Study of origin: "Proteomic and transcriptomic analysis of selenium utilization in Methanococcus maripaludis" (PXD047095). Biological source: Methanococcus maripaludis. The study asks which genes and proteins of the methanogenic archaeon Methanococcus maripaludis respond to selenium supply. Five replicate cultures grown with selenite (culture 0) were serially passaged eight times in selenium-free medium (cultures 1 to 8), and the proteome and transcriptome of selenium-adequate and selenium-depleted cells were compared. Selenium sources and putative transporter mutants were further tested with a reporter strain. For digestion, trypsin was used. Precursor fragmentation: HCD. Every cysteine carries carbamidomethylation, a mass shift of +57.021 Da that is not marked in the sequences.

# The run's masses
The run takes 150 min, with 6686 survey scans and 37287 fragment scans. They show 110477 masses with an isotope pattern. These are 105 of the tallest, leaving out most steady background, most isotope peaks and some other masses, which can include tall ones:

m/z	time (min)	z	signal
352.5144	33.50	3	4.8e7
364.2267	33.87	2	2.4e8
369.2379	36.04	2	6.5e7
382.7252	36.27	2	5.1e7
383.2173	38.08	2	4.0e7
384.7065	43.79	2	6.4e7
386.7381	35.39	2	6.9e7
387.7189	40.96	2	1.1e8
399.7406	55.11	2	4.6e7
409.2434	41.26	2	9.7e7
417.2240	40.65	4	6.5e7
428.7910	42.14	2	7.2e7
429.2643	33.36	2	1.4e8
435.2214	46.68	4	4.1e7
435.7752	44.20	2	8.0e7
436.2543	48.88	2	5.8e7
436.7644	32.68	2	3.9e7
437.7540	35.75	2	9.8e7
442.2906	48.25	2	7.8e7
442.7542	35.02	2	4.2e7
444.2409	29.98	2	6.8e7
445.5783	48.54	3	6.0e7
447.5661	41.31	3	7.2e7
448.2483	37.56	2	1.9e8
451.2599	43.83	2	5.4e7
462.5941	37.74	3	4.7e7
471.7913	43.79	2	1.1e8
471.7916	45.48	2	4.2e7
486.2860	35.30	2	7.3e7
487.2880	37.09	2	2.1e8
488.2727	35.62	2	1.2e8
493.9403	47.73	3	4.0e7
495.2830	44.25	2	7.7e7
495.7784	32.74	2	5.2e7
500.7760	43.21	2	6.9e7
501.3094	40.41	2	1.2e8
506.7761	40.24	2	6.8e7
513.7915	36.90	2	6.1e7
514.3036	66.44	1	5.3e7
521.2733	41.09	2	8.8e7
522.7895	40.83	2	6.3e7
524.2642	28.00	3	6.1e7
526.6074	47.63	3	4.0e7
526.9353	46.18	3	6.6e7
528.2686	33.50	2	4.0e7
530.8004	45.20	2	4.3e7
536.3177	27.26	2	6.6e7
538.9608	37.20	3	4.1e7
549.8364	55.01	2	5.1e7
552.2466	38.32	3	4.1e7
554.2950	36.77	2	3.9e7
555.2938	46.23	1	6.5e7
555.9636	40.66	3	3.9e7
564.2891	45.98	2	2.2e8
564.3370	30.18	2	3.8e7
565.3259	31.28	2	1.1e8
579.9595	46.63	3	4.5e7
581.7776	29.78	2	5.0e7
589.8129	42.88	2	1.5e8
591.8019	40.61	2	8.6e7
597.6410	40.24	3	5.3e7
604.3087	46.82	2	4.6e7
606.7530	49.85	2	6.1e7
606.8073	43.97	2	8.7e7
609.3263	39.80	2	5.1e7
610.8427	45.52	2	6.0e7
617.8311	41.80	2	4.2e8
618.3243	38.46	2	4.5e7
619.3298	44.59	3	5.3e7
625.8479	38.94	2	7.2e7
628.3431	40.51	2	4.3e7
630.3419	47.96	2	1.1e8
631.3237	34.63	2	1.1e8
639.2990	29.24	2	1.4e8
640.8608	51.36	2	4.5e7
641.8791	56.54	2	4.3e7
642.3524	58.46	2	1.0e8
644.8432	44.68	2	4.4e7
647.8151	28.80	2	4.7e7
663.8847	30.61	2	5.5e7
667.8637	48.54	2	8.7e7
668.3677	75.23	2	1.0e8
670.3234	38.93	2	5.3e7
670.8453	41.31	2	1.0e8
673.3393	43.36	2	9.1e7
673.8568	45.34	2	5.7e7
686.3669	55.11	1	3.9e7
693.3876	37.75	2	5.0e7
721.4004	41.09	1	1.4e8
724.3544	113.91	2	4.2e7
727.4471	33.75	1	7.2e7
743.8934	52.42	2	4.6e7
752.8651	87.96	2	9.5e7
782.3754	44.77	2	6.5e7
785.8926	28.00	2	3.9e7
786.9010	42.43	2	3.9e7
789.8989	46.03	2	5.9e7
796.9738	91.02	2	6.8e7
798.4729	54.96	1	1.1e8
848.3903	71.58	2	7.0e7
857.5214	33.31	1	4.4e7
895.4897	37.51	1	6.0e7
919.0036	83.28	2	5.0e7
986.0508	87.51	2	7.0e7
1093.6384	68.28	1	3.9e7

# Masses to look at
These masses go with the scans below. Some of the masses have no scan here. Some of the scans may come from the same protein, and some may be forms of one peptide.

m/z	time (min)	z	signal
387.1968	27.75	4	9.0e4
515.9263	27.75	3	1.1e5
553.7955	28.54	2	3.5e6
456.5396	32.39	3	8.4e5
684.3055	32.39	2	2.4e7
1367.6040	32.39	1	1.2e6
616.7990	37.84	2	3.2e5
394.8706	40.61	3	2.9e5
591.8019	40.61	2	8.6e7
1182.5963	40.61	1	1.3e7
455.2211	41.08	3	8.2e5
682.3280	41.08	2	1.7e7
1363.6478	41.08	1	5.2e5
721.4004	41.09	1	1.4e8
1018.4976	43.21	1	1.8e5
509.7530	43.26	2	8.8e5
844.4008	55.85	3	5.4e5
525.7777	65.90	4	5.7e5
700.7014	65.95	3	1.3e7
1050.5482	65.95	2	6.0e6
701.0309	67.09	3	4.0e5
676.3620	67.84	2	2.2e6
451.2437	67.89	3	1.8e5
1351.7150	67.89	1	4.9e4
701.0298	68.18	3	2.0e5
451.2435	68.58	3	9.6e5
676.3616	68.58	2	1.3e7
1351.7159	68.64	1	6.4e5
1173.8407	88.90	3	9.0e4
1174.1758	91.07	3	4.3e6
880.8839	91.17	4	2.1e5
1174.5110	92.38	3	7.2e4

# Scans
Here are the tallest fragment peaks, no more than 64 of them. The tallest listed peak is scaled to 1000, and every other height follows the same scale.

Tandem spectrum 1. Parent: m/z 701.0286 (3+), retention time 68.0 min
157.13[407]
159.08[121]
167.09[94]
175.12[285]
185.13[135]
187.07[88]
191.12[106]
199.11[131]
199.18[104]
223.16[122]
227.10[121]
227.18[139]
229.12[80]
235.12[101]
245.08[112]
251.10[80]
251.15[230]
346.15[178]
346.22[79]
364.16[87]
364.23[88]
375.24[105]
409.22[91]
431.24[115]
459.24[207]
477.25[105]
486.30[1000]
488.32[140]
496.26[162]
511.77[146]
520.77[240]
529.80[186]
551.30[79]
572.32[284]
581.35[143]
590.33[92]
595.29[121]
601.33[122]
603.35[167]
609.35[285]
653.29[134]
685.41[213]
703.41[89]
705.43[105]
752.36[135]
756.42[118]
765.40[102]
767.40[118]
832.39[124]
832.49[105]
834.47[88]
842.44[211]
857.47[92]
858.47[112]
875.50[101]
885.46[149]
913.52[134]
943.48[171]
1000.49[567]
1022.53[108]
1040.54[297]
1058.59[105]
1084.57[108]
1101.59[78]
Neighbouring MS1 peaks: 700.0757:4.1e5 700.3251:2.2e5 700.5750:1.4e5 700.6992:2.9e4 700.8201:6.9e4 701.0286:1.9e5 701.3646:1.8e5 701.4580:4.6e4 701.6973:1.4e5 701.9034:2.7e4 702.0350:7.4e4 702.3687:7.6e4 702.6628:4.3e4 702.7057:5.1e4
Call: none found

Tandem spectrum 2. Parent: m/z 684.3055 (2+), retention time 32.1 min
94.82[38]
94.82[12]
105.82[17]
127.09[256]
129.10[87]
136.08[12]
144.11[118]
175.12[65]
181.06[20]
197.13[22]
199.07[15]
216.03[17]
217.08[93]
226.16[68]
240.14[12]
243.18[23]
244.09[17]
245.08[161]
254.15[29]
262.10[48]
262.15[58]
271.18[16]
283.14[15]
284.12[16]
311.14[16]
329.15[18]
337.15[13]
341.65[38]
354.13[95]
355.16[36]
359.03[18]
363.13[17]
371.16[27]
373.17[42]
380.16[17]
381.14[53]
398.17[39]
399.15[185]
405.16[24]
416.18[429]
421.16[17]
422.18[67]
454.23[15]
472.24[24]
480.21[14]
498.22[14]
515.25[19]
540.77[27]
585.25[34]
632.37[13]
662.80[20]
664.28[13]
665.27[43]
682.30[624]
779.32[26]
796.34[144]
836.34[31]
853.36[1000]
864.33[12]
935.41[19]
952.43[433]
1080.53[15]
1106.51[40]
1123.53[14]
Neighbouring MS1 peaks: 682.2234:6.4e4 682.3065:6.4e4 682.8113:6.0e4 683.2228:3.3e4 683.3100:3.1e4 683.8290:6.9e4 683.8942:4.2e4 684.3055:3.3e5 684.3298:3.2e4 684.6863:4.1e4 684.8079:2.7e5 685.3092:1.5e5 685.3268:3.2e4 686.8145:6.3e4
Call: DEK(+43.01)VGNPYCSR
Certainty: strong, 90%
Protein: H(2)/formate:CoB-CoM heterodisulfide,ferredoxin reductase subunit A (hdrA, Q6LWL2)
Fragment ions: 136.08 = imm. Y, 175.12 = y1, 217.08 = a2, 243.18 = internal K(+43.01)V-CO, 245.08 = b2, 262.15 = y2, 271.18 = internal K(+43.01)V, 341.65 = y5^2, 398.17 = b3-H2O, 399.15 = b3-NH3, 405.16 = y3-NH3, 416.18 = b3, 421.16 = internal PYC, 422.18 = y3, 498.22 = b4-NH3, 515.25 = b4, 585.25 = y4, 664.28 = y5-H2O, 665.27 = y5-NH3, 682.30 = y5, 779.32 = y6-NH3, 796.34 = y6, 836.34 = y7-NH3, 853.36 = y7, 935.41 = y8-NH3, 952.43 = y8, 1106.51 = y9-NH3, 1123.53 = y9

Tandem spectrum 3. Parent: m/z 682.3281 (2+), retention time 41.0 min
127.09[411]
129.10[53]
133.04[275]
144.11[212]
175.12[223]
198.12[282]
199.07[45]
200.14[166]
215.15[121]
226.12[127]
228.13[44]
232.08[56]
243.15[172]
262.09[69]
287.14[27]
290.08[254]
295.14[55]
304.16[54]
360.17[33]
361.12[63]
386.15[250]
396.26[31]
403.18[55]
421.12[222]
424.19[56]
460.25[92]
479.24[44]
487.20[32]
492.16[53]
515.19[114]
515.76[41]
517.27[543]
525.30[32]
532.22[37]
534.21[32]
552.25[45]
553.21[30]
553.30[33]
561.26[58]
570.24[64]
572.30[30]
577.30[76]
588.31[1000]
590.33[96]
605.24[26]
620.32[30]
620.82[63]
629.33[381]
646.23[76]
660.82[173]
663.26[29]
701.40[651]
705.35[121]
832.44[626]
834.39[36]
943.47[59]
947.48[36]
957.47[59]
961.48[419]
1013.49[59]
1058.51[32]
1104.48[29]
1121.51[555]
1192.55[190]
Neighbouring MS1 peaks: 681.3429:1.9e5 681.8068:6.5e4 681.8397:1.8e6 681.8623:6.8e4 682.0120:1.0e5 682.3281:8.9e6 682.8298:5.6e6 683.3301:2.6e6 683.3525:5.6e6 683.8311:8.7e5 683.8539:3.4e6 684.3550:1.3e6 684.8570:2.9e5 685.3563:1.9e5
Call: K(+43.01)ACEMIAGGVER
Certainty: strong, 90%
Protein: H(2)/formate:CoB-CoM heterodisulfide,ferredoxin reductase subunit A (hdrA, Q6LWL2)
Fragment ions: 133.04 = imm. C(cam), 144.11 = a1, 175.12 = y1, 215.15 = a2, 226.12 = b2-NH3, 232.08 = internal AC, 243.15 = b2, 262.09 = internal CE-CO, 287.14 = y2-NH3, 290.08 = internal CE, 304.16 = y2, 361.12 = internal ACE, 386.15 = b3-NH3, 403.18 = b3, 421.12 = internal CEM, 460.25 = y4, 492.16 = internal ACEM, 515.19 = b4-NH3, 517.27 = y5, 532.22 = b4, 534.21 = internal CEMI, 552.25 = y10-H2O^2, 561.26 = y10^2, 588.31 = y6, 646.23 = b5-NH3, 663.26 = b5, 701.40 = y7, 832.44 = y8, 943.47 = y9-H2O, 961.48 = y9, 1104.48 = y10-NH3, 1121.51 = y10, 1192.55 = y11

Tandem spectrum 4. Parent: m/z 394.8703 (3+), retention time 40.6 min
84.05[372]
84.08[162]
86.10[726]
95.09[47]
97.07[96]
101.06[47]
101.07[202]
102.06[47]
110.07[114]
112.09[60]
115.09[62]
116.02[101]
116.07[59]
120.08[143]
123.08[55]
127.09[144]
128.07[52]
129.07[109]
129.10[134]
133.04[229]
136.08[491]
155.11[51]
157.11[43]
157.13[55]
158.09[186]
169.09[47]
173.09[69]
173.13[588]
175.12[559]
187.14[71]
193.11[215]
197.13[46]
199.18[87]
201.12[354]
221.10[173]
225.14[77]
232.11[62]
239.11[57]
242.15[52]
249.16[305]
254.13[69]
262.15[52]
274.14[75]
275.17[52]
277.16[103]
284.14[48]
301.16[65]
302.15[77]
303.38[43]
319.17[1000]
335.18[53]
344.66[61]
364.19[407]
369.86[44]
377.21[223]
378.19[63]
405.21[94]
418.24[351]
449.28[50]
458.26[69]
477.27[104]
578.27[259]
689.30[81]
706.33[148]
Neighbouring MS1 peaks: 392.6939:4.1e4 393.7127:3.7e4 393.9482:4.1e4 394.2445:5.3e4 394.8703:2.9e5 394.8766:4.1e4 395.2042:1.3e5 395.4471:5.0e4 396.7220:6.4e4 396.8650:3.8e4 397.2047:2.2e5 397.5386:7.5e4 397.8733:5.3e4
Call: TVYIQCVGSR
Certainty: very strong, 99%
Protein: H(2)/formate:CoB-CoM heterodisulfide,ferredoxin reductase subunit A (hdrA, Q6LWL2)
Fragment ions: 84.05 = imm. Q-NH3, 86.10 = imm. L/I, 101.07 = imm. Q, 112.09 = imm. R-NH3, 133.04 = imm. C(cam), 136.08 = imm. Y, 157.11 = y1-H2O, 158.09 = y1-NH3, 173.13 = a2, 175.12 = y1, 201.12 = b2, 242.15 = internal IQ, 249.16 = internal YI-CO, 262.15 = y2, 277.16 = internal YI, 301.16 = y3-H2O, 302.15 = y3-NH3, 319.17 = y3, 344.66 = y6-H2O^2, 364.19 = b3, 405.21 = internal YIQ, 418.24 = y4, 449.28 = a4, 477.27 = b4, 578.27 = y5, 689.30 = y6-NH3, 706.33 = y6

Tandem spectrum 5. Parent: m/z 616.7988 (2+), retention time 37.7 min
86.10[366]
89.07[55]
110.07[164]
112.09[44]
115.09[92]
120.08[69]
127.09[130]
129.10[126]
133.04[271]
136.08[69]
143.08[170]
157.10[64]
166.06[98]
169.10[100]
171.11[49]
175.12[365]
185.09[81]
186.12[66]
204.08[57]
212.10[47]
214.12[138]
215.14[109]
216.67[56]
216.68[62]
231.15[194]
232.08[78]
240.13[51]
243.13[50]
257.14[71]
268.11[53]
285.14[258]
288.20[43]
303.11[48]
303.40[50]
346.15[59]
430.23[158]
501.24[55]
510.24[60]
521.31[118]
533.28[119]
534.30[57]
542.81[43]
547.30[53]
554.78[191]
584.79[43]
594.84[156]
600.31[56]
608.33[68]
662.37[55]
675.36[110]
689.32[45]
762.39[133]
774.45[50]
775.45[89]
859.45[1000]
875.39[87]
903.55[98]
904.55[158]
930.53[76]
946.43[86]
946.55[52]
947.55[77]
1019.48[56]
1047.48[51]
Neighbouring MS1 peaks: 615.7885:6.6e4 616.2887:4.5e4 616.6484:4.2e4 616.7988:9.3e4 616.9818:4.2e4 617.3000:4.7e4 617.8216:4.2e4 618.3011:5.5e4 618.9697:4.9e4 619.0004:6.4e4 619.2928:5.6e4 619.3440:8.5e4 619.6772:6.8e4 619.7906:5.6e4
Call: AAACPSGAMQLR
Certainty: very strong, 99%
Protein: H(2)/formate:CoB-CoM heterodisulfide,ferredoxin reductase subunit A (hdrA, Q6LWL2)
Fragment ions: 86.10 = imm. L/I, 112.09 = imm. R-NH3, 115.09 = a2, 133.04 = imm. C(cam), 143.08 = b2, 175.12 = y1, 186.12 = a3, 214.12 = b3, 288.20 = y2, 303.11 = internal AAC, 430.23 = y8^2, 501.24 = y9-H2O^2, 510.24 = y9^2, 547.30 = y4, 675.36 = y6, 762.39 = y7, 859.45 = y8, 1019.48 = y9

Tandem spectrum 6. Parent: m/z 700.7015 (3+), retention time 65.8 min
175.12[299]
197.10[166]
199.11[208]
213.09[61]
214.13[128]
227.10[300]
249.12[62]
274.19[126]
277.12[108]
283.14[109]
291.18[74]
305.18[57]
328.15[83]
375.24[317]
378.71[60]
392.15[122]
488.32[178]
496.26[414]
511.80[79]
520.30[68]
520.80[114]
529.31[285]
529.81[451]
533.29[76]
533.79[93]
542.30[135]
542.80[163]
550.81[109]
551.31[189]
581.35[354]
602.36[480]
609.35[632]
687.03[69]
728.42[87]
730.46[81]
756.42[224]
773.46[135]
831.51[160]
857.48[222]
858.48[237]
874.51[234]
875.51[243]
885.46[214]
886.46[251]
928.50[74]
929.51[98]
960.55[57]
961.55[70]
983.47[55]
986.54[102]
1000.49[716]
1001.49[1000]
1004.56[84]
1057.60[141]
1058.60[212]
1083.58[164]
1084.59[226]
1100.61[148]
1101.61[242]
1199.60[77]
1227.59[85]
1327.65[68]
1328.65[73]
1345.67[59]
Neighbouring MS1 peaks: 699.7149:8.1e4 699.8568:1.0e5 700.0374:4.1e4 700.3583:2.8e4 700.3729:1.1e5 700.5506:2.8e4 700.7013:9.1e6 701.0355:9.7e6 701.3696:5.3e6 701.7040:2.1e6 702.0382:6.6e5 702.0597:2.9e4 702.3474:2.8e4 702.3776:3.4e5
Call: GRPANIFEDPETK(+43.01)NLTVR
Certainty: strong, 90%
Protein: H(2)/formate:CoB-CoM heterodisulfide,ferredoxin reductase subunit A (hdrA, Q6LWL2)
Fragment ions: 175.12 = y1, 197.10 = b2-NH3, 199.11 = internal PE-CO, 213.09 = internal DP, 214.13 = b2, 227.10 = internal PE, 249.12 = internal FE-CO, 274.19 = y2, 277.12 = internal FE, 283.14 = internal PAN, 305.18 = b6^2, 328.15 = internal PET, 375.24 = y3, 378.71 = b7^2, 392.15 = internal FED, 488.32 = y4, 496.26 = b5, 542.30 = y9-NH3^2, 542.80 = y9-NH3^2 iso1, 550.81 = y9^2, 581.35 = a6, 602.36 = y5, 609.35 = b6, 728.42 = a7, 756.42 = b7, 773.46 = y6, 857.48 = y7-NH3, 858.48 = y7-NH3 iso1, 874.51 = y7, 875.51 = y7 iso1, 885.46 = b8, 886.46 = y15-H2O^2, 986.54 = y8-NH3, 1000.49 = b9, 1083.58 = y9-NH3, 1100.61 = y9

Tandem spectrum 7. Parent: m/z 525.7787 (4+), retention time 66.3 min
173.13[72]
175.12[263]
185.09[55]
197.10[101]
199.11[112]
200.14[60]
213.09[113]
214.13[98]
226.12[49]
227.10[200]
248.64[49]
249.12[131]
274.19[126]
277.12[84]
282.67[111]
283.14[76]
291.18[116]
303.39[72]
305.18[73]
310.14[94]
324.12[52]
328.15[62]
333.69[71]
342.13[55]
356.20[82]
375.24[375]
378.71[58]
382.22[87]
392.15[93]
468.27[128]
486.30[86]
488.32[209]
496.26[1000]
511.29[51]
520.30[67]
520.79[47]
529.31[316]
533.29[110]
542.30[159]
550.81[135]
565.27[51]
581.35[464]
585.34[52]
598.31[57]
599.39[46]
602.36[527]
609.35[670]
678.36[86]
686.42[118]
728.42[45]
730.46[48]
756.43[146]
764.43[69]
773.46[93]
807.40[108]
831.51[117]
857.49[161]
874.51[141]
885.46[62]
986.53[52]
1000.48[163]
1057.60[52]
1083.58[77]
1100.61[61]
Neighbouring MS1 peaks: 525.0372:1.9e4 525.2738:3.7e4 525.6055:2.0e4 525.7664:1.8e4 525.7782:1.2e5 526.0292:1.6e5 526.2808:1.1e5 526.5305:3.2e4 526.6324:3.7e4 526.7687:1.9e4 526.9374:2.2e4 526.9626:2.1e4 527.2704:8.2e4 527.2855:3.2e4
The same neutral mass as scan 6, in a different charge state. The peaks in common include that scan's y2, y3, y4, y5, y6, y7, y9 and y9^2.
Call: GRPANIFEDPETK(+43.01)NLTVR
Certainty: strong, 90%
Protein: H(2)/formate:CoB-CoM heterodisulfide,ferredoxin reductase subunit A (hdrA, Q6LWL2)
Fragment ions: 175.12 = y1, 185.09 = internal DP-CO, 197.10 = b2-NH3, 199.11 = internal PE-CO, 213.09 = internal DP, 214.13 = b2, 227.10 = internal PE, 248.64 = b5^2, 249.12 = internal FE-CO, 274.19 = y2, 277.12 = internal FE, 283.14 = internal PAN, 305.18 = b6^2, 310.14 = internal PET-H2O, 324.12 = internal EDP-H2O, 328.15 = internal PET, 342.13 = internal EDP, 375.24 = y3, 378.71 = b7^2, 382.22 = b4, 392.15 = internal FED, 468.27 = a5, 488.32 = y4, 496.26 = b5, 542.30 = y9-NH3^2, 550.81 = y9^2, 581.35 = a6, 585.34 = y5-NH3, 602.36 = y5, 609.35 = b6, 773.46 = y6, 857.49 = y7-NH3, 874.51 = y7, 885.46 = b8, 986.53 = y8-NH3, 1000.48 = b9, 1083.58 = y9-NH3, 1100.61 = y9

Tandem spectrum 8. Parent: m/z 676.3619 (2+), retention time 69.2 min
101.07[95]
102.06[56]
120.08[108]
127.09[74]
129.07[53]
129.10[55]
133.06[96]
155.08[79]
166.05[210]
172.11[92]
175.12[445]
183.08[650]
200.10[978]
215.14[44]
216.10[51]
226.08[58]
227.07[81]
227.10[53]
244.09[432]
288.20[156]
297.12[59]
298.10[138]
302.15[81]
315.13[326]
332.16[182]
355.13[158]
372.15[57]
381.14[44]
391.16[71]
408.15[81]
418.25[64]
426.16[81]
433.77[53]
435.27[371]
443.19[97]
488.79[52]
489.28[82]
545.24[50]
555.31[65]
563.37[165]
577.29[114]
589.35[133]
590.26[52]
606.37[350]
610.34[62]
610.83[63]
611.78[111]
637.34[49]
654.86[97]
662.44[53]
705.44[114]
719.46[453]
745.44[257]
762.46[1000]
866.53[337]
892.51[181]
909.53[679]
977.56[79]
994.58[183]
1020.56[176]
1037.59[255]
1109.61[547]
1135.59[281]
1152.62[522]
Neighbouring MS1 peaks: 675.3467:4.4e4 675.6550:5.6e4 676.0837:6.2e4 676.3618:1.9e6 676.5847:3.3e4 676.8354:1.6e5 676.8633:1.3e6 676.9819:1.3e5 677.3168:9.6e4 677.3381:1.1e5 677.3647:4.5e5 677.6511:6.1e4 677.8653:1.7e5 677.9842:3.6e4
Call: AQDQFGVK(+43.01)FIR
Certainty: strong, 90%
Protein: H(2)/formate:CoB-CoM heterodisulfide,ferredoxin reductase subunit A (hdrA, Q6LWL2)
Fragment ions: 101.07 = imm. Q, 120.08 = imm. F, 172.11 = a2, 175.12 = y1, 183.08 = b2-NH3, 200.10 = b2, 216.10 = internal QD-CO, 244.09 = internal QD, 288.20 = y2, 297.12 = b3-H2O, 298.10 = b3-NH3, 315.13 = b3, 372.15 = internal QDQ, 391.16 = internal DQF, 418.25 = y3-NH3, 426.16 = b4-NH3, 435.27 = y3, 443.19 = b4, 589.35 = y4-NH3, 590.26 = b5, 606.37 = y4, 705.44 = y5, 745.44 = y6-NH3, 762.46 = y6, 892.51 = y7-NH3, 909.53 = y7, 1020.56 = y8-NH3, 1037.59 = y8, 1135.59 = y9-NH3, 1152.62 = y9

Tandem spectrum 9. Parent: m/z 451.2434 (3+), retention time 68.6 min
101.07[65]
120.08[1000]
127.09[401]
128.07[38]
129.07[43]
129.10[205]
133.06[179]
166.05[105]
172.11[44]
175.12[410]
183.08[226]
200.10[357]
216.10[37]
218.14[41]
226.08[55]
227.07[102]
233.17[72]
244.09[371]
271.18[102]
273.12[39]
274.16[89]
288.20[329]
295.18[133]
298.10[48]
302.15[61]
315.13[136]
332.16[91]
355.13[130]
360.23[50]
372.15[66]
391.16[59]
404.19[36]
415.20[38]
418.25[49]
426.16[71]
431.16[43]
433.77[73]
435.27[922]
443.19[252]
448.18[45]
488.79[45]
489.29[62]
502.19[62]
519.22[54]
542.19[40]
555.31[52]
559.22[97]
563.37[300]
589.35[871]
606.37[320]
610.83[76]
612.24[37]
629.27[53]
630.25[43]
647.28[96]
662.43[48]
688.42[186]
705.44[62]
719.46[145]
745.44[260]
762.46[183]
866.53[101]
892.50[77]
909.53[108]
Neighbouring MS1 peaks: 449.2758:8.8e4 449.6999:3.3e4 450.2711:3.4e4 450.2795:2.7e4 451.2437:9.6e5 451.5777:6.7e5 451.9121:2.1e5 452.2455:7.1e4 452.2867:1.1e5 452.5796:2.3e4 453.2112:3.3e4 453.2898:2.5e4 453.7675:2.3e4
Same neutral mass as scan 8, in a different charge state. The peaks in common include that scan's b4, y1, y2, y3, y4, y5, y6 and y7.
Call: AQDQFGVK(+43.01)FIR
Certainty: strong, 90%
Protein: H(2)/formate:CoB-CoM heterodisulfide,ferredoxin reductase subunit A (hdrA, Q6LWL2)
Fragment ions: 101.07 = imm. Q, 120.08 = imm. F, 172.11 = a2, 175.12 = y1, 183.08 = b2-NH3, 200.10 = b2, 216.10 = internal QD-CO, 218.14 = y3^2, 244.09 = internal QD, 271.18 = y2-NH3, 288.20 = y2, 295.18 = y4-NH3^2, 298.10 = b3-NH3, 315.13 = b3, 372.15 = internal QDQ, 391.16 = internal DQF, 415.20 = a4, 418.25 = y3-NH3, 426.16 = b4-NH3, 435.27 = y3, 443.19 = b4, 448.18 = internal DQFG, 519.22 = internal QDQF, 589.35 = y4-NH3, 606.37 = y4, 629.27 = b6-H2O, 630.25 = b6-NH3, 647.28 = b6, 688.42 = y5-NH3, 705.44 = y5, 745.44 = y6-NH3, 762.46 = y6, 892.50 = y7-NH3, 909.53 = y7

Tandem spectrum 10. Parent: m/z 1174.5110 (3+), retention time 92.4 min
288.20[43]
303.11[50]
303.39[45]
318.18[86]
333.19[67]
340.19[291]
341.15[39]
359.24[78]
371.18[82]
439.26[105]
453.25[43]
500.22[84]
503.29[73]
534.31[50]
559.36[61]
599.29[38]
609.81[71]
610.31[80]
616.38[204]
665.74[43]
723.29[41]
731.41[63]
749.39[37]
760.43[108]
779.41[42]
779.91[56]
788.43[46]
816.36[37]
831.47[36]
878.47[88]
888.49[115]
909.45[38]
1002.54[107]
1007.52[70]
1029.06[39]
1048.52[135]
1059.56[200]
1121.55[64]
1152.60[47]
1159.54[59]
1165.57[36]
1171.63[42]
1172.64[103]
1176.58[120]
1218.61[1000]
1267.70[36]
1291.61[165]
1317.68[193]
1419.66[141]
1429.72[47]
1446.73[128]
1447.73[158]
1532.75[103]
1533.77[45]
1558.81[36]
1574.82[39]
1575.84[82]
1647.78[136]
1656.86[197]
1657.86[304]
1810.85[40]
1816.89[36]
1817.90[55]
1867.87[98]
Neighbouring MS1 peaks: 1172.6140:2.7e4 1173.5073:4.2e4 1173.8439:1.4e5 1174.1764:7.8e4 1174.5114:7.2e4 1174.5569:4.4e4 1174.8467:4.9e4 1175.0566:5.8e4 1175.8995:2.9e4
Call: YVDEDTCTGCGACAAACPIEVPNEFDLGLGTR selected as M+3
Certainty: strong, 90%
Protein: H(2)/formate:CoB-CoM heterodisulfide,ferredoxin reductase subunit A (hdrA, Q6LWL2)
Fragment ions: 303.11 = internal ACA, 333.19 = y3, 340.19 = internal PIE, 341.15 = internal PNE, 371.18 = internal CPI, 439.26 = internal PIEV, 500.22 = internal CPIE, 503.29 = y5, 609.81 = y11^2, 610.31 = y11^2 iso1, 616.38 = y6, 723.29 = b6, 731.41 = y7, 878.47 = y8, 1007.52 = y9, 1218.61 = y11, 1317.68 = y12, 1446.73 = y13, 1447.73 = y13 iso1, 1656.86 = y15, 1657.86 = y15 iso1, 1816.89 = y16, 1817.90 = y16 iso1

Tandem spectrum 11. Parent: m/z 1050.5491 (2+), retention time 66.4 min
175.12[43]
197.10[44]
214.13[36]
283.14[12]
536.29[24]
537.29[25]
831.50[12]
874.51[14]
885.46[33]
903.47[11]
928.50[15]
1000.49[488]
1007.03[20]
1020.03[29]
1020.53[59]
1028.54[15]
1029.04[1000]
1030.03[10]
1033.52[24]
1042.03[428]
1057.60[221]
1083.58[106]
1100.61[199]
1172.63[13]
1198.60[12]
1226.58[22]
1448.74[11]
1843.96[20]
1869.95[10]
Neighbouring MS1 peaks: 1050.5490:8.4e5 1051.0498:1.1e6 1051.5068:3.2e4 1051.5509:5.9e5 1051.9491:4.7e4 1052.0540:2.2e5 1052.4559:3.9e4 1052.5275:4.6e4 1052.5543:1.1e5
Call: GRPANIFEDPETK(+43.01)NLTVR
Certainty: very weak, 35%
Protein: H(2)/formate:CoB-CoM heterodisulfide,ferredoxin reductase subunit A (hdrA, Q6LWL2), if the peptide is right
Fragment ions: 175.12 = y1, 197.10 = b2-NH3, 214.13 = b2, 283.14 = internal PAN, 874.51 = y7, 885.46 = b8, 1000.49 = b9, 1042.03 = prec-NH3^2, 1083.58 = y9-NH3, 1100.61 = y9, 1198.60 = y10-NH3, 1226.58 = b11, 1869.95 = y16-NH3

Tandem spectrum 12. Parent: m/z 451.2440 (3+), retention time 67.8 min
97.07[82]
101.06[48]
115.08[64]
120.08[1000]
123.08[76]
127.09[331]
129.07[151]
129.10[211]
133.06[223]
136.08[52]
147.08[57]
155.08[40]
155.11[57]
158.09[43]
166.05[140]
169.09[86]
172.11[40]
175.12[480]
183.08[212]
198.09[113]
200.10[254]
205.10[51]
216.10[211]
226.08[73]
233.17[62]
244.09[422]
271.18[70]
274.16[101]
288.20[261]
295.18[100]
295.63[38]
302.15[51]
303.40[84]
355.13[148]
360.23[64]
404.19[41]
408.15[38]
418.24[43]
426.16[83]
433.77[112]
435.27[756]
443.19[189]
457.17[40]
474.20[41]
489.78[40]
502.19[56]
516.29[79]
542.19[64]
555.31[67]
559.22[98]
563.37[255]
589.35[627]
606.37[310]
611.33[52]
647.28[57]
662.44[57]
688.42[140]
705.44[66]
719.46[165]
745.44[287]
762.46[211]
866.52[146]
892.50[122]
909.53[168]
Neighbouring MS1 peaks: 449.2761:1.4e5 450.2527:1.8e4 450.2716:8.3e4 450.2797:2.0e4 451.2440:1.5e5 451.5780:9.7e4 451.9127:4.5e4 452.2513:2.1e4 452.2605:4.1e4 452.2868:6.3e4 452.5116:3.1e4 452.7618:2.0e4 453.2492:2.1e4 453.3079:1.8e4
The same neutral mass as scan 8, in a different charge state. Recurring here: that scan's b4, y1, y2, y3, y4, y5, y6 and y7.
Call: AQDQFGVK(+43.01)FIR
Certainty: strong, 90%
Protein: H(2)/formate:CoB-CoM heterodisulfide,ferredoxin reductase subunit A (hdrA, Q6LWL2)
Fragment ions: 120.08 = imm. F, 158.09 = y1-NH3, 172.11 = a2, 175.12 = y1, 183.08 = b2-NH3, 200.10 = b2, 205.10 = internal FG, 216.10 = internal QD-CO, 244.09 = internal QD, 271.18 = y2-NH3, 288.20 = y2, 295.18 = y4-NH3^2, 418.24 = y3-NH3, 426.16 = b4-NH3, 435.27 = y3, 443.19 = b4, 589.35 = y4-NH3, 606.37 = y4, 647.28 = b6, 688.42 = y5-NH3, 705.44 = y5, 745.44 = y6-NH3, 762.46 = y6, 892.50 = y7-NH3, 909.53 = y7

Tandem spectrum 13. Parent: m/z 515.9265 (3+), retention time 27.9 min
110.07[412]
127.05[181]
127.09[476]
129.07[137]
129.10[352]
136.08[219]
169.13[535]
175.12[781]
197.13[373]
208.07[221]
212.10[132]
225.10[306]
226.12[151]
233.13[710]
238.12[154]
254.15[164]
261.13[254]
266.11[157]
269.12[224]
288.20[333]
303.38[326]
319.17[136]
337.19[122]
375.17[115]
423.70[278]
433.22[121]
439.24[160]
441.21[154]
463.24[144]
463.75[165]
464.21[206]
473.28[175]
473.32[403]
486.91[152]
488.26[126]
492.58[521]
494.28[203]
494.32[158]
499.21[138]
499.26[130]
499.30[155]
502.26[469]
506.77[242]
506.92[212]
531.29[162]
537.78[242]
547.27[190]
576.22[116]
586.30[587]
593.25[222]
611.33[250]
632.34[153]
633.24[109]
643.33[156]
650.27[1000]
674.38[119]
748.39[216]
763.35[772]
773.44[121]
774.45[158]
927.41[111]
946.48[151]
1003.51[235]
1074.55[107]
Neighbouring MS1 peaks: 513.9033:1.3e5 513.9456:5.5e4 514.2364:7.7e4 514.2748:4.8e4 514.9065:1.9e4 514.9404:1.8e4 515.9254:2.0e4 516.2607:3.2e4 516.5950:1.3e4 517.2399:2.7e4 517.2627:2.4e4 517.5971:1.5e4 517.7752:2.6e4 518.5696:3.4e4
Call: M(+15.99)INPAGPTHGHEIR
Certainty: very strong, 99%
Protein: H(2)/formate:CoB-CoM heterodisulfide,ferredoxin reductase subunit A (hdrA, Q6LWL2)
Fragment ions: 110.07 = imm. H, 175.12 = y1, 197.13 = b2-CH4SO, 226.12 = internal PAG, 233.13 = a2, 261.13 = b2, 288.20 = y2, 375.17 = b3, 502.26 = y9^2, 537.78 = y10^2, 586.30 = y11^2, 611.33 = y5, 643.33 = y12^2, 748.39 = y6, 946.48 = y8, 1003.51 = y9, 1074.55 = y10

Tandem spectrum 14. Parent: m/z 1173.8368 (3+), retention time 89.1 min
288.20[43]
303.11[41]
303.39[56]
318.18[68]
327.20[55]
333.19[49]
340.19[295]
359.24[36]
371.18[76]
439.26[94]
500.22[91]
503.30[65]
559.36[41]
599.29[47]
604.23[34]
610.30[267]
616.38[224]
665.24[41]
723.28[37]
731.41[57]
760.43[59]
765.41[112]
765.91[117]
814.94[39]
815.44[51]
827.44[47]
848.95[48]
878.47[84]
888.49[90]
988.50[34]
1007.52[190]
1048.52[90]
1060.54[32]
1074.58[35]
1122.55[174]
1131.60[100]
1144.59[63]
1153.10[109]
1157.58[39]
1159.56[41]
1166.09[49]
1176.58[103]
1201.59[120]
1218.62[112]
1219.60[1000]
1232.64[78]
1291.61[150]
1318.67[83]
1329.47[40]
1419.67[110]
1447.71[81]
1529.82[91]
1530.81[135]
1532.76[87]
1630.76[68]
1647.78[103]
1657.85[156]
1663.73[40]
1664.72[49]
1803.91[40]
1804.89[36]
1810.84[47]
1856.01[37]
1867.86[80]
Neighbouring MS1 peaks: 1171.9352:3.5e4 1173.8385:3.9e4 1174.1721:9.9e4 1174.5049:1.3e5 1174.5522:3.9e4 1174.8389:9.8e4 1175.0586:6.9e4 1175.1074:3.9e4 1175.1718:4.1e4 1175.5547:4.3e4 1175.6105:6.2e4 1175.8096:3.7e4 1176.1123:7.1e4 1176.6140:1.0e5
Call: YVDEDTCTGCGACAAACPIEVPN(+0.98)EFDLGLGTR
Certainty: strong, 90%
Protein: H(2)/formate:CoB-CoM heterodisulfide,ferredoxin reductase subunit A (hdrA, Q6LWL2)
Fragment ions: 303.11 = internal ACA, 333.19 = y3, 340.19 = internal PIE, 371.18 = internal CPI, 439.26 = internal PIEV, 500.22 = internal CPIE, 503.30 = y5, 604.23 = b5-H2O, 610.30 = y11^2, 616.38 = y6, 723.28 = b6, 731.41 = y7, 878.47 = y8, 1007.52 = y9, 1122.55 = y10, 1201.59 = y11-H2O, 1219.60 = y11, 1318.67 = y12, 1329.47 = b12, 1447.71 = y13, 1657.85 = y15

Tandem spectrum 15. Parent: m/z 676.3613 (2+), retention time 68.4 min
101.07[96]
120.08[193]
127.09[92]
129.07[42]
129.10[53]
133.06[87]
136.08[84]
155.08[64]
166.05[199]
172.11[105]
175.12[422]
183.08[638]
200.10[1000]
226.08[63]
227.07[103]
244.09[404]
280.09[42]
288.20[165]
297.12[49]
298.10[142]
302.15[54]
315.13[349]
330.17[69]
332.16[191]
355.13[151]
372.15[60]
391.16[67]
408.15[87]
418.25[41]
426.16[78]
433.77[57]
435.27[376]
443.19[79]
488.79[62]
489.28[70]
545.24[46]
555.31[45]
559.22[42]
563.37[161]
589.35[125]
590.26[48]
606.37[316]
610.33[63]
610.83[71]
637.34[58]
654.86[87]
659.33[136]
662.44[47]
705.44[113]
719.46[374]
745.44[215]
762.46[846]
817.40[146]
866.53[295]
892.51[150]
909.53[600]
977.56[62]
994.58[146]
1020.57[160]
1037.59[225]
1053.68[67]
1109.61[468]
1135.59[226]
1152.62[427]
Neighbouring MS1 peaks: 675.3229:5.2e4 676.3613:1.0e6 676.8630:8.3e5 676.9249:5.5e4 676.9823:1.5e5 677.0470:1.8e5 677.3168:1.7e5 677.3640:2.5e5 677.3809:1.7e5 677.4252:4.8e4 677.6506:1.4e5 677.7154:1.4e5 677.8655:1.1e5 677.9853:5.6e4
Same neutral mass as scan 9, in a different charge state and at about the same time. The peaks in common include that scan's b4, y1, y2, y3, y4, y5, y6 and y7.
Call: AQDQFGVK(+43.01)FIR
Certainty: strong, 90%
Protein: H(2)/formate:CoB-CoM heterodisulfide,ferredoxin reductase subunit A (hdrA, Q6LWL2)
Fragment ions: 101.07 = imm. Q, 120.08 = imm. F, 172.11 = a2, 175.12 = y1, 183.08 = b2-NH3, 200.10 = b2, 244.09 = internal QD, 288.20 = y2, 297.12 = b3-H2O, 298.10 = b3-NH3, 315.13 = b3, 372.15 = internal QDQ, 391.16 = internal DQF, 418.25 = y3-NH3, 426.16 = b4-NH3, 435.27 = y3, 443.19 = b4, 589.35 = y4-NH3, 590.26 = b5, 606.37 = y4, 705.44 = y5, 745.44 = y6-NH3, 762.46 = y6, 892.51 = y7-NH3, 909.53 = y7, 1020.57 = y8-NH3, 1037.59 = y8, 1135.59 = y9-NH3, 1152.62 = y9

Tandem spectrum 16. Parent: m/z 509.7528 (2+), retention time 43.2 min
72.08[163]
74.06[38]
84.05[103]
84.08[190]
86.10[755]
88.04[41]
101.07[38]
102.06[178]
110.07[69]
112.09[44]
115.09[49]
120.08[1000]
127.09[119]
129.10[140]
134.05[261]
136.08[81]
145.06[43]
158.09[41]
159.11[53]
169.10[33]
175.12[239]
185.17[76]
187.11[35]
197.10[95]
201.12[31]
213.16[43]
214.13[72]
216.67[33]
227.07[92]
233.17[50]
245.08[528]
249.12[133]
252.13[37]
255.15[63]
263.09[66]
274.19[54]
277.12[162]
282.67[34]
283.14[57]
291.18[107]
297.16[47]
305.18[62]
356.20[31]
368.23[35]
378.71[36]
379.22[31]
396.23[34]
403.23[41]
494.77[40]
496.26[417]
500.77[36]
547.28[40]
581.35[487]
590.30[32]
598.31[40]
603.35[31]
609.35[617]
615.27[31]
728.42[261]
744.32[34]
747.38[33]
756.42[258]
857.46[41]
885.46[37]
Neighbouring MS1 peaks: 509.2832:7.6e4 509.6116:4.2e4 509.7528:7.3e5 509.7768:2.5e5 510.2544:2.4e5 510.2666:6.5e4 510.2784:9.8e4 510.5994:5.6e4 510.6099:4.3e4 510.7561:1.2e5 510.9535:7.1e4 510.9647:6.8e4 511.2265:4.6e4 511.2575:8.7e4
Compared with scan 6, the neutral mass is about 1081.59 Da lighter. Shared peaks include scan 6's b2, b5, b6, b6^2, b7, b7^2 and b8.
Call: GRPANIFED
Certainty: strong, 95%
Protein: H(2)/formate:CoB-CoM heterodisulfide,ferredoxin reductase subunit A (hdrA, Q6LWL2)
Fragment ions: 84.05 = imm. E-H2O, 86.10 = imm. L/I, 88.04 = imm. D, 102.06 = imm. E, 112.09 = imm. R-NH3, 120.08 = imm. F, 134.05 = y1, 169.10 = internal PA, 197.10 = b2-NH3, 214.13 = b2, 245.08 = y2-H2O, 249.12 = internal FE-CO, 263.09 = y2, 277.12 = internal FE, 283.14 = internal PAN, 305.18 = b6^2, 378.71 = b7^2, 396.23 = internal PANI, 496.26 = b5, 581.35 = a6, 609.35 = b6, 728.42 = a7, 756.42 = b7, 857.46 = a8, 885.46 = b8

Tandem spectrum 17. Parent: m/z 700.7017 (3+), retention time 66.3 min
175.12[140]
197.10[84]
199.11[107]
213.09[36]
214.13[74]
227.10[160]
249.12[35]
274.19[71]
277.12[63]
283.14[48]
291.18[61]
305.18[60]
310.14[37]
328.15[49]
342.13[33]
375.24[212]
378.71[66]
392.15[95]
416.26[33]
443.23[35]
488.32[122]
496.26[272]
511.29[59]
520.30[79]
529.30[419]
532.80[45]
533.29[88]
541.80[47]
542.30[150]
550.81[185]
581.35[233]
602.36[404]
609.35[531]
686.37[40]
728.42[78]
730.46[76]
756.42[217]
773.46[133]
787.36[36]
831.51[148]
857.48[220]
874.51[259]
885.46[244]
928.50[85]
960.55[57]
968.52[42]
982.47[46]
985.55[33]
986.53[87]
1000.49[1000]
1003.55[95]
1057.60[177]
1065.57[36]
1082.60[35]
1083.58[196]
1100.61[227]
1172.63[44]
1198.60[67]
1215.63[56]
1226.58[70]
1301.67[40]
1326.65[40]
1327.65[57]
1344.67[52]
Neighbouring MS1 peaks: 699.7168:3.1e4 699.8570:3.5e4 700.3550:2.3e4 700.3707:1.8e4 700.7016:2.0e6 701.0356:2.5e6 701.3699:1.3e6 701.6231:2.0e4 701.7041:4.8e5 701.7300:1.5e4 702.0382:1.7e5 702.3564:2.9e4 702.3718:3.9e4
The same precursor as scan 6. The peaks in common include that scan's y2, y3, y4, y5, y6, y7, y9 and y9^2.
Call: GRPANIFEDPETK(+43.01)NLTVR
Certainty: strong, 90%
Protein: H(2)/formate:CoB-CoM heterodisulfide,ferredoxin reductase subunit A (hdrA, Q6LWL2)
Fragment ions: 175.12 = y1, 197.10 = b2-NH3, 199.11 = internal PE-CO, 213.09 = internal DP, 214.13 = b2, 227.10 = internal PE, 249.12 = internal FE-CO, 274.19 = y2, 277.12 = internal FE, 283.14 = internal PAN, 305.18 = b6^2, 310.14 = internal PET-H2O, 328.15 = internal PET, 342.13 = internal EDP, 375.24 = y3, 378.71 = b7^2, 392.15 = internal FED, 443.23 = b8^2, 488.32 = y4, 496.26 = b5, 541.80 = y9-H2O^2, 542.30 = y9-NH3^2, 550.81 = y9^2, 581.35 = a6, 602.36 = y5, 609.35 = b6, 728.42 = a7, 756.42 = b7, 773.46 = y6, 857.48 = y7-NH3, 874.51 = y7, 885.46 = b8, 982.47 = b9-H2O, 985.55 = y8-H2O, 986.53 = y8-NH3, 1000.49 = b9, 1003.55 = y8, 1082.60 = y9-H2O, 1083.58 = y9-NH3, 1100.61 = y9, 1198.60 = y10-NH3, 1215.63 = y10, 1226.58 = b11, 1344.67 = y11

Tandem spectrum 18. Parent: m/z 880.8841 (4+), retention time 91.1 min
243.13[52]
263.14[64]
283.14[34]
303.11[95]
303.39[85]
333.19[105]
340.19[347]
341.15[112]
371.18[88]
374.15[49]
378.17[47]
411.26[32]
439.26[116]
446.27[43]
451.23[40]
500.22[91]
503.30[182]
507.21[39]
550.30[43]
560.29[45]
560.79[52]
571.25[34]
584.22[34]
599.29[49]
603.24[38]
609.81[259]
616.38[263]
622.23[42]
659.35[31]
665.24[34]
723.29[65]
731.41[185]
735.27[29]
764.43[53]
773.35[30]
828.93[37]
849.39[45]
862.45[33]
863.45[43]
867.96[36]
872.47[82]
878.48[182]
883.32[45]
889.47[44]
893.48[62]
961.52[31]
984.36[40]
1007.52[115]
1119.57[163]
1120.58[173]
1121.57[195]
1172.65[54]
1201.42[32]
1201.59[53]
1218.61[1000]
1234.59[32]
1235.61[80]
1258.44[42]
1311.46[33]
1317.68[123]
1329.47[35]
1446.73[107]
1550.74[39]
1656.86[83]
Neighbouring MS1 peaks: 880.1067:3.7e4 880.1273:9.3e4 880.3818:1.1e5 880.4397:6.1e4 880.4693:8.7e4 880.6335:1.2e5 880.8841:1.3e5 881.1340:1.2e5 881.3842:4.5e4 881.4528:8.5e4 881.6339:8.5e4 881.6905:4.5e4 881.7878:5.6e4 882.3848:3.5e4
Call: YVDEDTCTGCGACAAACPIEVPNEFDLGLGTR selected as M+2
Certainty: very strong, 99%
Protein: H(2)/formate:CoB-CoM heterodisulfide,ferredoxin reductase subunit A (hdrA, Q6LWL2)
Fragment ions: 243.13 = internal IE, 263.14 = b2, 303.11 = internal ACA, 333.19 = y3, 340.19 = internal PIE, 341.15 = internal PNE, 371.18 = internal CPI, 374.15 = internal ACAA, 378.17 = b3, 439.26 = internal PIEV, 446.27 = y4, 500.22 = internal CPIE, 503.30 = y5, 507.21 = b4, 603.24 = internal PNEFD, 609.81 = y11^2, 616.38 = y6, 622.23 = b5, 659.35 = y12^2, 723.29 = b6, 731.41 = y7, 828.93 = y15^2, 878.48 = y8, 883.32 = b7, 984.36 = b8, 1007.52 = y9, 1121.57 = y10, 1201.42 = b10, 1201.59 = y11-NH3, 1218.61 = y11, 1258.44 = b11, 1311.46 = b12-H2O, 1317.68 = y12, 1329.47 = b12, 1446.73 = y13, 1656.86 = y15

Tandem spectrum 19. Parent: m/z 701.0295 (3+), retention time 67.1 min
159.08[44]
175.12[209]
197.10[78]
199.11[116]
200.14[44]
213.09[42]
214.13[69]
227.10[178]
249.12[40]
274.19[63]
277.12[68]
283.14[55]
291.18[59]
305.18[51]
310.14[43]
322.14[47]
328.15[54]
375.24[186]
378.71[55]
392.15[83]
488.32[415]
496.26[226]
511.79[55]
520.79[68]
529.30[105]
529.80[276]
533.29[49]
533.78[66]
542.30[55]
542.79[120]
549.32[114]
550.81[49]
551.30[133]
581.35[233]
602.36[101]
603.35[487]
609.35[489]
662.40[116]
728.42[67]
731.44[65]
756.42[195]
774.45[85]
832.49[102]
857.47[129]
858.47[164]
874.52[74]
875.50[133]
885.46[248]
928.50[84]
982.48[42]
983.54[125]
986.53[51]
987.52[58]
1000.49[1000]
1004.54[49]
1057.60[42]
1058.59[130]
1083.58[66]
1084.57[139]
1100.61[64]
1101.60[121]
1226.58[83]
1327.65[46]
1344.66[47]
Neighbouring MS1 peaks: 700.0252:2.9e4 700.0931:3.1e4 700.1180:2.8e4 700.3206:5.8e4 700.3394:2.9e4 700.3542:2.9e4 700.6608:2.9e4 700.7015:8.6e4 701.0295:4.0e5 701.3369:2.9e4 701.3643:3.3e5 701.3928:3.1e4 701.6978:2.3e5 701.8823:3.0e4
Call: none found

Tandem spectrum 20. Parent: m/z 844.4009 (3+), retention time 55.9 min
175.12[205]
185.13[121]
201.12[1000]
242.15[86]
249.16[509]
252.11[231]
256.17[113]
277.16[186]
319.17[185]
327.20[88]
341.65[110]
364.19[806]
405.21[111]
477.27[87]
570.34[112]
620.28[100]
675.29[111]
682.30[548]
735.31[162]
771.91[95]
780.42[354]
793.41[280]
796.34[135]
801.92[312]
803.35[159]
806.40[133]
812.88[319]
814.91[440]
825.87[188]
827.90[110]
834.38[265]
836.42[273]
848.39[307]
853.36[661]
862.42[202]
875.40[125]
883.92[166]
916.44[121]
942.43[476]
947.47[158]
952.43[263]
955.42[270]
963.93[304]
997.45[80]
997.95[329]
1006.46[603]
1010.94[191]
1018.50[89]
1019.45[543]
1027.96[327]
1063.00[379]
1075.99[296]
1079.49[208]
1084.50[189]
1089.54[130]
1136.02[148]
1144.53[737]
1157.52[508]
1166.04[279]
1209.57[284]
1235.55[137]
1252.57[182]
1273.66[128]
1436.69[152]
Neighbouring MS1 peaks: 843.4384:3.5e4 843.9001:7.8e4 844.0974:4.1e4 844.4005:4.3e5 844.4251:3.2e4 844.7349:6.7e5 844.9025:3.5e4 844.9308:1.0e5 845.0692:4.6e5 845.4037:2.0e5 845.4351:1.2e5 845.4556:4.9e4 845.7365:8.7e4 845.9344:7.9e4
Against scan 2, this peptide measures about 1163.58 Da heavier. The peaks in common include that scan's y1, y5, y5^2, y6, y7 and y8.
Call: TVYIQCVGSRDEK(+43.01)VGNPYCSR
Certainty: moderate, 70%
Protein: H(2)/formate:CoB-CoM heterodisulfide,ferredoxin reductase subunit A (hdrA, Q6LWL2), if the peptide is right
Fragment ions: 175.12 = y1, 201.12 = b2, 242.15 = internal IQ, 249.16 = internal YI-CO, 277.16 = internal YI, 341.65 = y5^2, 364.19 = b3, 405.21 = internal YIQ, 477.27 = b4, 682.30 = y5, 796.34 = y6, 825.87 = y14-NH3^2, 834.38 = y14^2, 853.36 = y7, 875.40 = y15-NH3^2, 883.92 = y15^2, 916.44 = b16-H2O^2, 952.43 = y8, 955.42 = y16-NH3^2, 963.93 = y16^2, 1019.45 = y17-NH3^2, 1027.96 = y17^2, 1075.99 = y18-NH3^2, 1084.50 = y18^2, 1157.52 = y19-NH3^2, 1166.04 = y19^2, 1235.55 = y10-NH3, 1252.57 = y10

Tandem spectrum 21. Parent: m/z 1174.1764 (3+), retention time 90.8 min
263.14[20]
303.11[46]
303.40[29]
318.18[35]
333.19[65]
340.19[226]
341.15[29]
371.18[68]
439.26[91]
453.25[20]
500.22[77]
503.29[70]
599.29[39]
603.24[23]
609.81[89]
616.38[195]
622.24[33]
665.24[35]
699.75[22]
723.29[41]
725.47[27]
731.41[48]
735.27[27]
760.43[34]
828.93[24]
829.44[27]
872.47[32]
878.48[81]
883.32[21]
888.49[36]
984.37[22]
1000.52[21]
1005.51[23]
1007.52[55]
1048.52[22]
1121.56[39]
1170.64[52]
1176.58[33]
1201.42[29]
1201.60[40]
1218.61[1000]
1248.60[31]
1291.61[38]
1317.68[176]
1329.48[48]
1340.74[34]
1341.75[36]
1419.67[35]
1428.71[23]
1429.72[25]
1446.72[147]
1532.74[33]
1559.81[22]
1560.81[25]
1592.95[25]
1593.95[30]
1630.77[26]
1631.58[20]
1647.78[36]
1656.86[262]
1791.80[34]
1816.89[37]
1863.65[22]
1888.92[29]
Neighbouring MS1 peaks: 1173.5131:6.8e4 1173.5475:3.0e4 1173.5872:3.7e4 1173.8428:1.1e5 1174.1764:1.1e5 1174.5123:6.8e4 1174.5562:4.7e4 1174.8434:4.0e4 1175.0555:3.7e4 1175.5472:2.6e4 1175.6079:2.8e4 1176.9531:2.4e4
Call: YVDEDTCTGCGACAAACPIEVPNEFDLGLGTR selected as M+2
Certainty: very strong, 99%
Protein: H(2)/formate:CoB-CoM heterodisulfide,ferredoxin reductase subunit A (hdrA, Q6LWL2)
Fragment ions: 263.14 = b2, 303.11 = internal ACA, 333.19 = y3, 340.19 = internal PIE, 341.15 = internal PNE, 371.18 = internal CPI, 439.26 = internal PIEV, 500.22 = internal CPIE, 503.29 = y5, 603.24 = internal PNEFD, 609.81 = y11^2, 616.38 = y6, 622.24 = b5, 723.29 = b6, 731.41 = y7, 828.93 = y15^2, 829.44 = y15^2 iso1, 878.48 = y8, 883.32 = b7, 984.37 = b8, 1007.52 = y9, 1121.56 = y10, 1201.42 = b10, 1201.60 = y11-NH3, 1218.61 = y11, 1317.68 = y12, 1329.48 = b12, 1428.71 = y13-H2O, 1429.72 = y13-H2O iso1, 1446.72 = y13, 1559.81 = y14, 1560.81 = y14 iso1, 1631.58 = b15, 1656.86 = y15, 1816.89 = y16

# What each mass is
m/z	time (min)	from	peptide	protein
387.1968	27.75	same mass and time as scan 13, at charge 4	M(+15.99)INPAGPTHGHEIR	hdrA
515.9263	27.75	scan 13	M(+15.99)INPAGPTHGHEIR	hdrA
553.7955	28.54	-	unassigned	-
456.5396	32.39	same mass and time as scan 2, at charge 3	DEK(+43.01)VGNPYCSR	hdrA
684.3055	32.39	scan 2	DEK(+43.01)VGNPYCSR	hdrA
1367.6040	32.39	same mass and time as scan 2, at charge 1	DEK(+43.01)VGNPYCSR	hdrA
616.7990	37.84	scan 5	AAACPSGAMQLR	hdrA
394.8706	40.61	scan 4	TVYIQCVGSR	hdrA
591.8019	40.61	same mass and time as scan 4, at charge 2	TVYIQCVGSR	hdrA
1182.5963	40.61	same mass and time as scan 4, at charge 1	TVYIQCVGSR	hdrA
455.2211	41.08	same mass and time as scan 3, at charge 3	K(+43.01)ACEMIAGGVER	hdrA
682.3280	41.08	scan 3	K(+43.01)ACEMIAGGVER	hdrA
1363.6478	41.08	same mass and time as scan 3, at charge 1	K(+43.01)ACEMIAGGVER	hdrA
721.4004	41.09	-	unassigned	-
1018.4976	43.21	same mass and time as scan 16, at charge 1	GRPANIFED	hdrA
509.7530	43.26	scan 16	GRPANIFED	hdrA
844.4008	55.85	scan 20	TVYIQCVGSRDEK(+43.01)VGNPYCSR (uncertain)	hdrA, if the peptide is right
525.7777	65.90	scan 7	GRPANIFEDPETK(+43.01)NLTVR	hdrA
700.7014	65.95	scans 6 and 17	GRPANIFEDPETK(+43.01)NLTVR	hdrA
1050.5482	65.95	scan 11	GRPANIFEDPETK(+43.01)NLTVR (only a guess)	hdrA, if the peptide is right
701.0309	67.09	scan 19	unassigned	-
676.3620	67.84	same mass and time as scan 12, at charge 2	AQDQFGVK(+43.01)FIR	hdrA
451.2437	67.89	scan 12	AQDQFGVK(+43.01)FIR	hdrA
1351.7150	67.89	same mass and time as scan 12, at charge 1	AQDQFGVK(+43.01)FIR	hdrA
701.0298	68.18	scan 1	unassigned	-
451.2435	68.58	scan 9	AQDQFGVK(+43.01)FIR	hdrA
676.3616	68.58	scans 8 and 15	AQDQFGVK(+43.01)FIR	hdrA
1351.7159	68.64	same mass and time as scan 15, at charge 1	AQDQFGVK(+43.01)FIR	hdrA
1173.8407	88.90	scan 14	YVDEDTCTGCGACAAACPIEVPN(+0.98)EFDLGLGTR	hdrA
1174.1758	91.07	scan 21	YVDEDTCTGCGACAAACPIEVPNEFDLGLGTR selected as M+2	hdrA
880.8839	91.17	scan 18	YVDEDTCTGCGACAAACPIEVPNEFDLGLGTR selected as M+2	hdrA
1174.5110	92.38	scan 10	YVDEDTCTGCGACAAACPIEVPNEFDLGLGTR selected as M+3	hdrA

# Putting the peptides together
- Scans 2, 3, 4, 5, 6, 7, 8, 9, 10, 12, 13, 14, 15, 16, 17, 18 and 21: 9 peptides of H(2)/formate:CoB-CoM heterodisulfide,ferredoxin reductase subunit A (hdrA, Q6LWL2). These scans cover residues 117-128, 240-271, 358-371, 381-401, 444-472 and 624-635 of its 658 residues. Scans 11 and 20 may belong here too.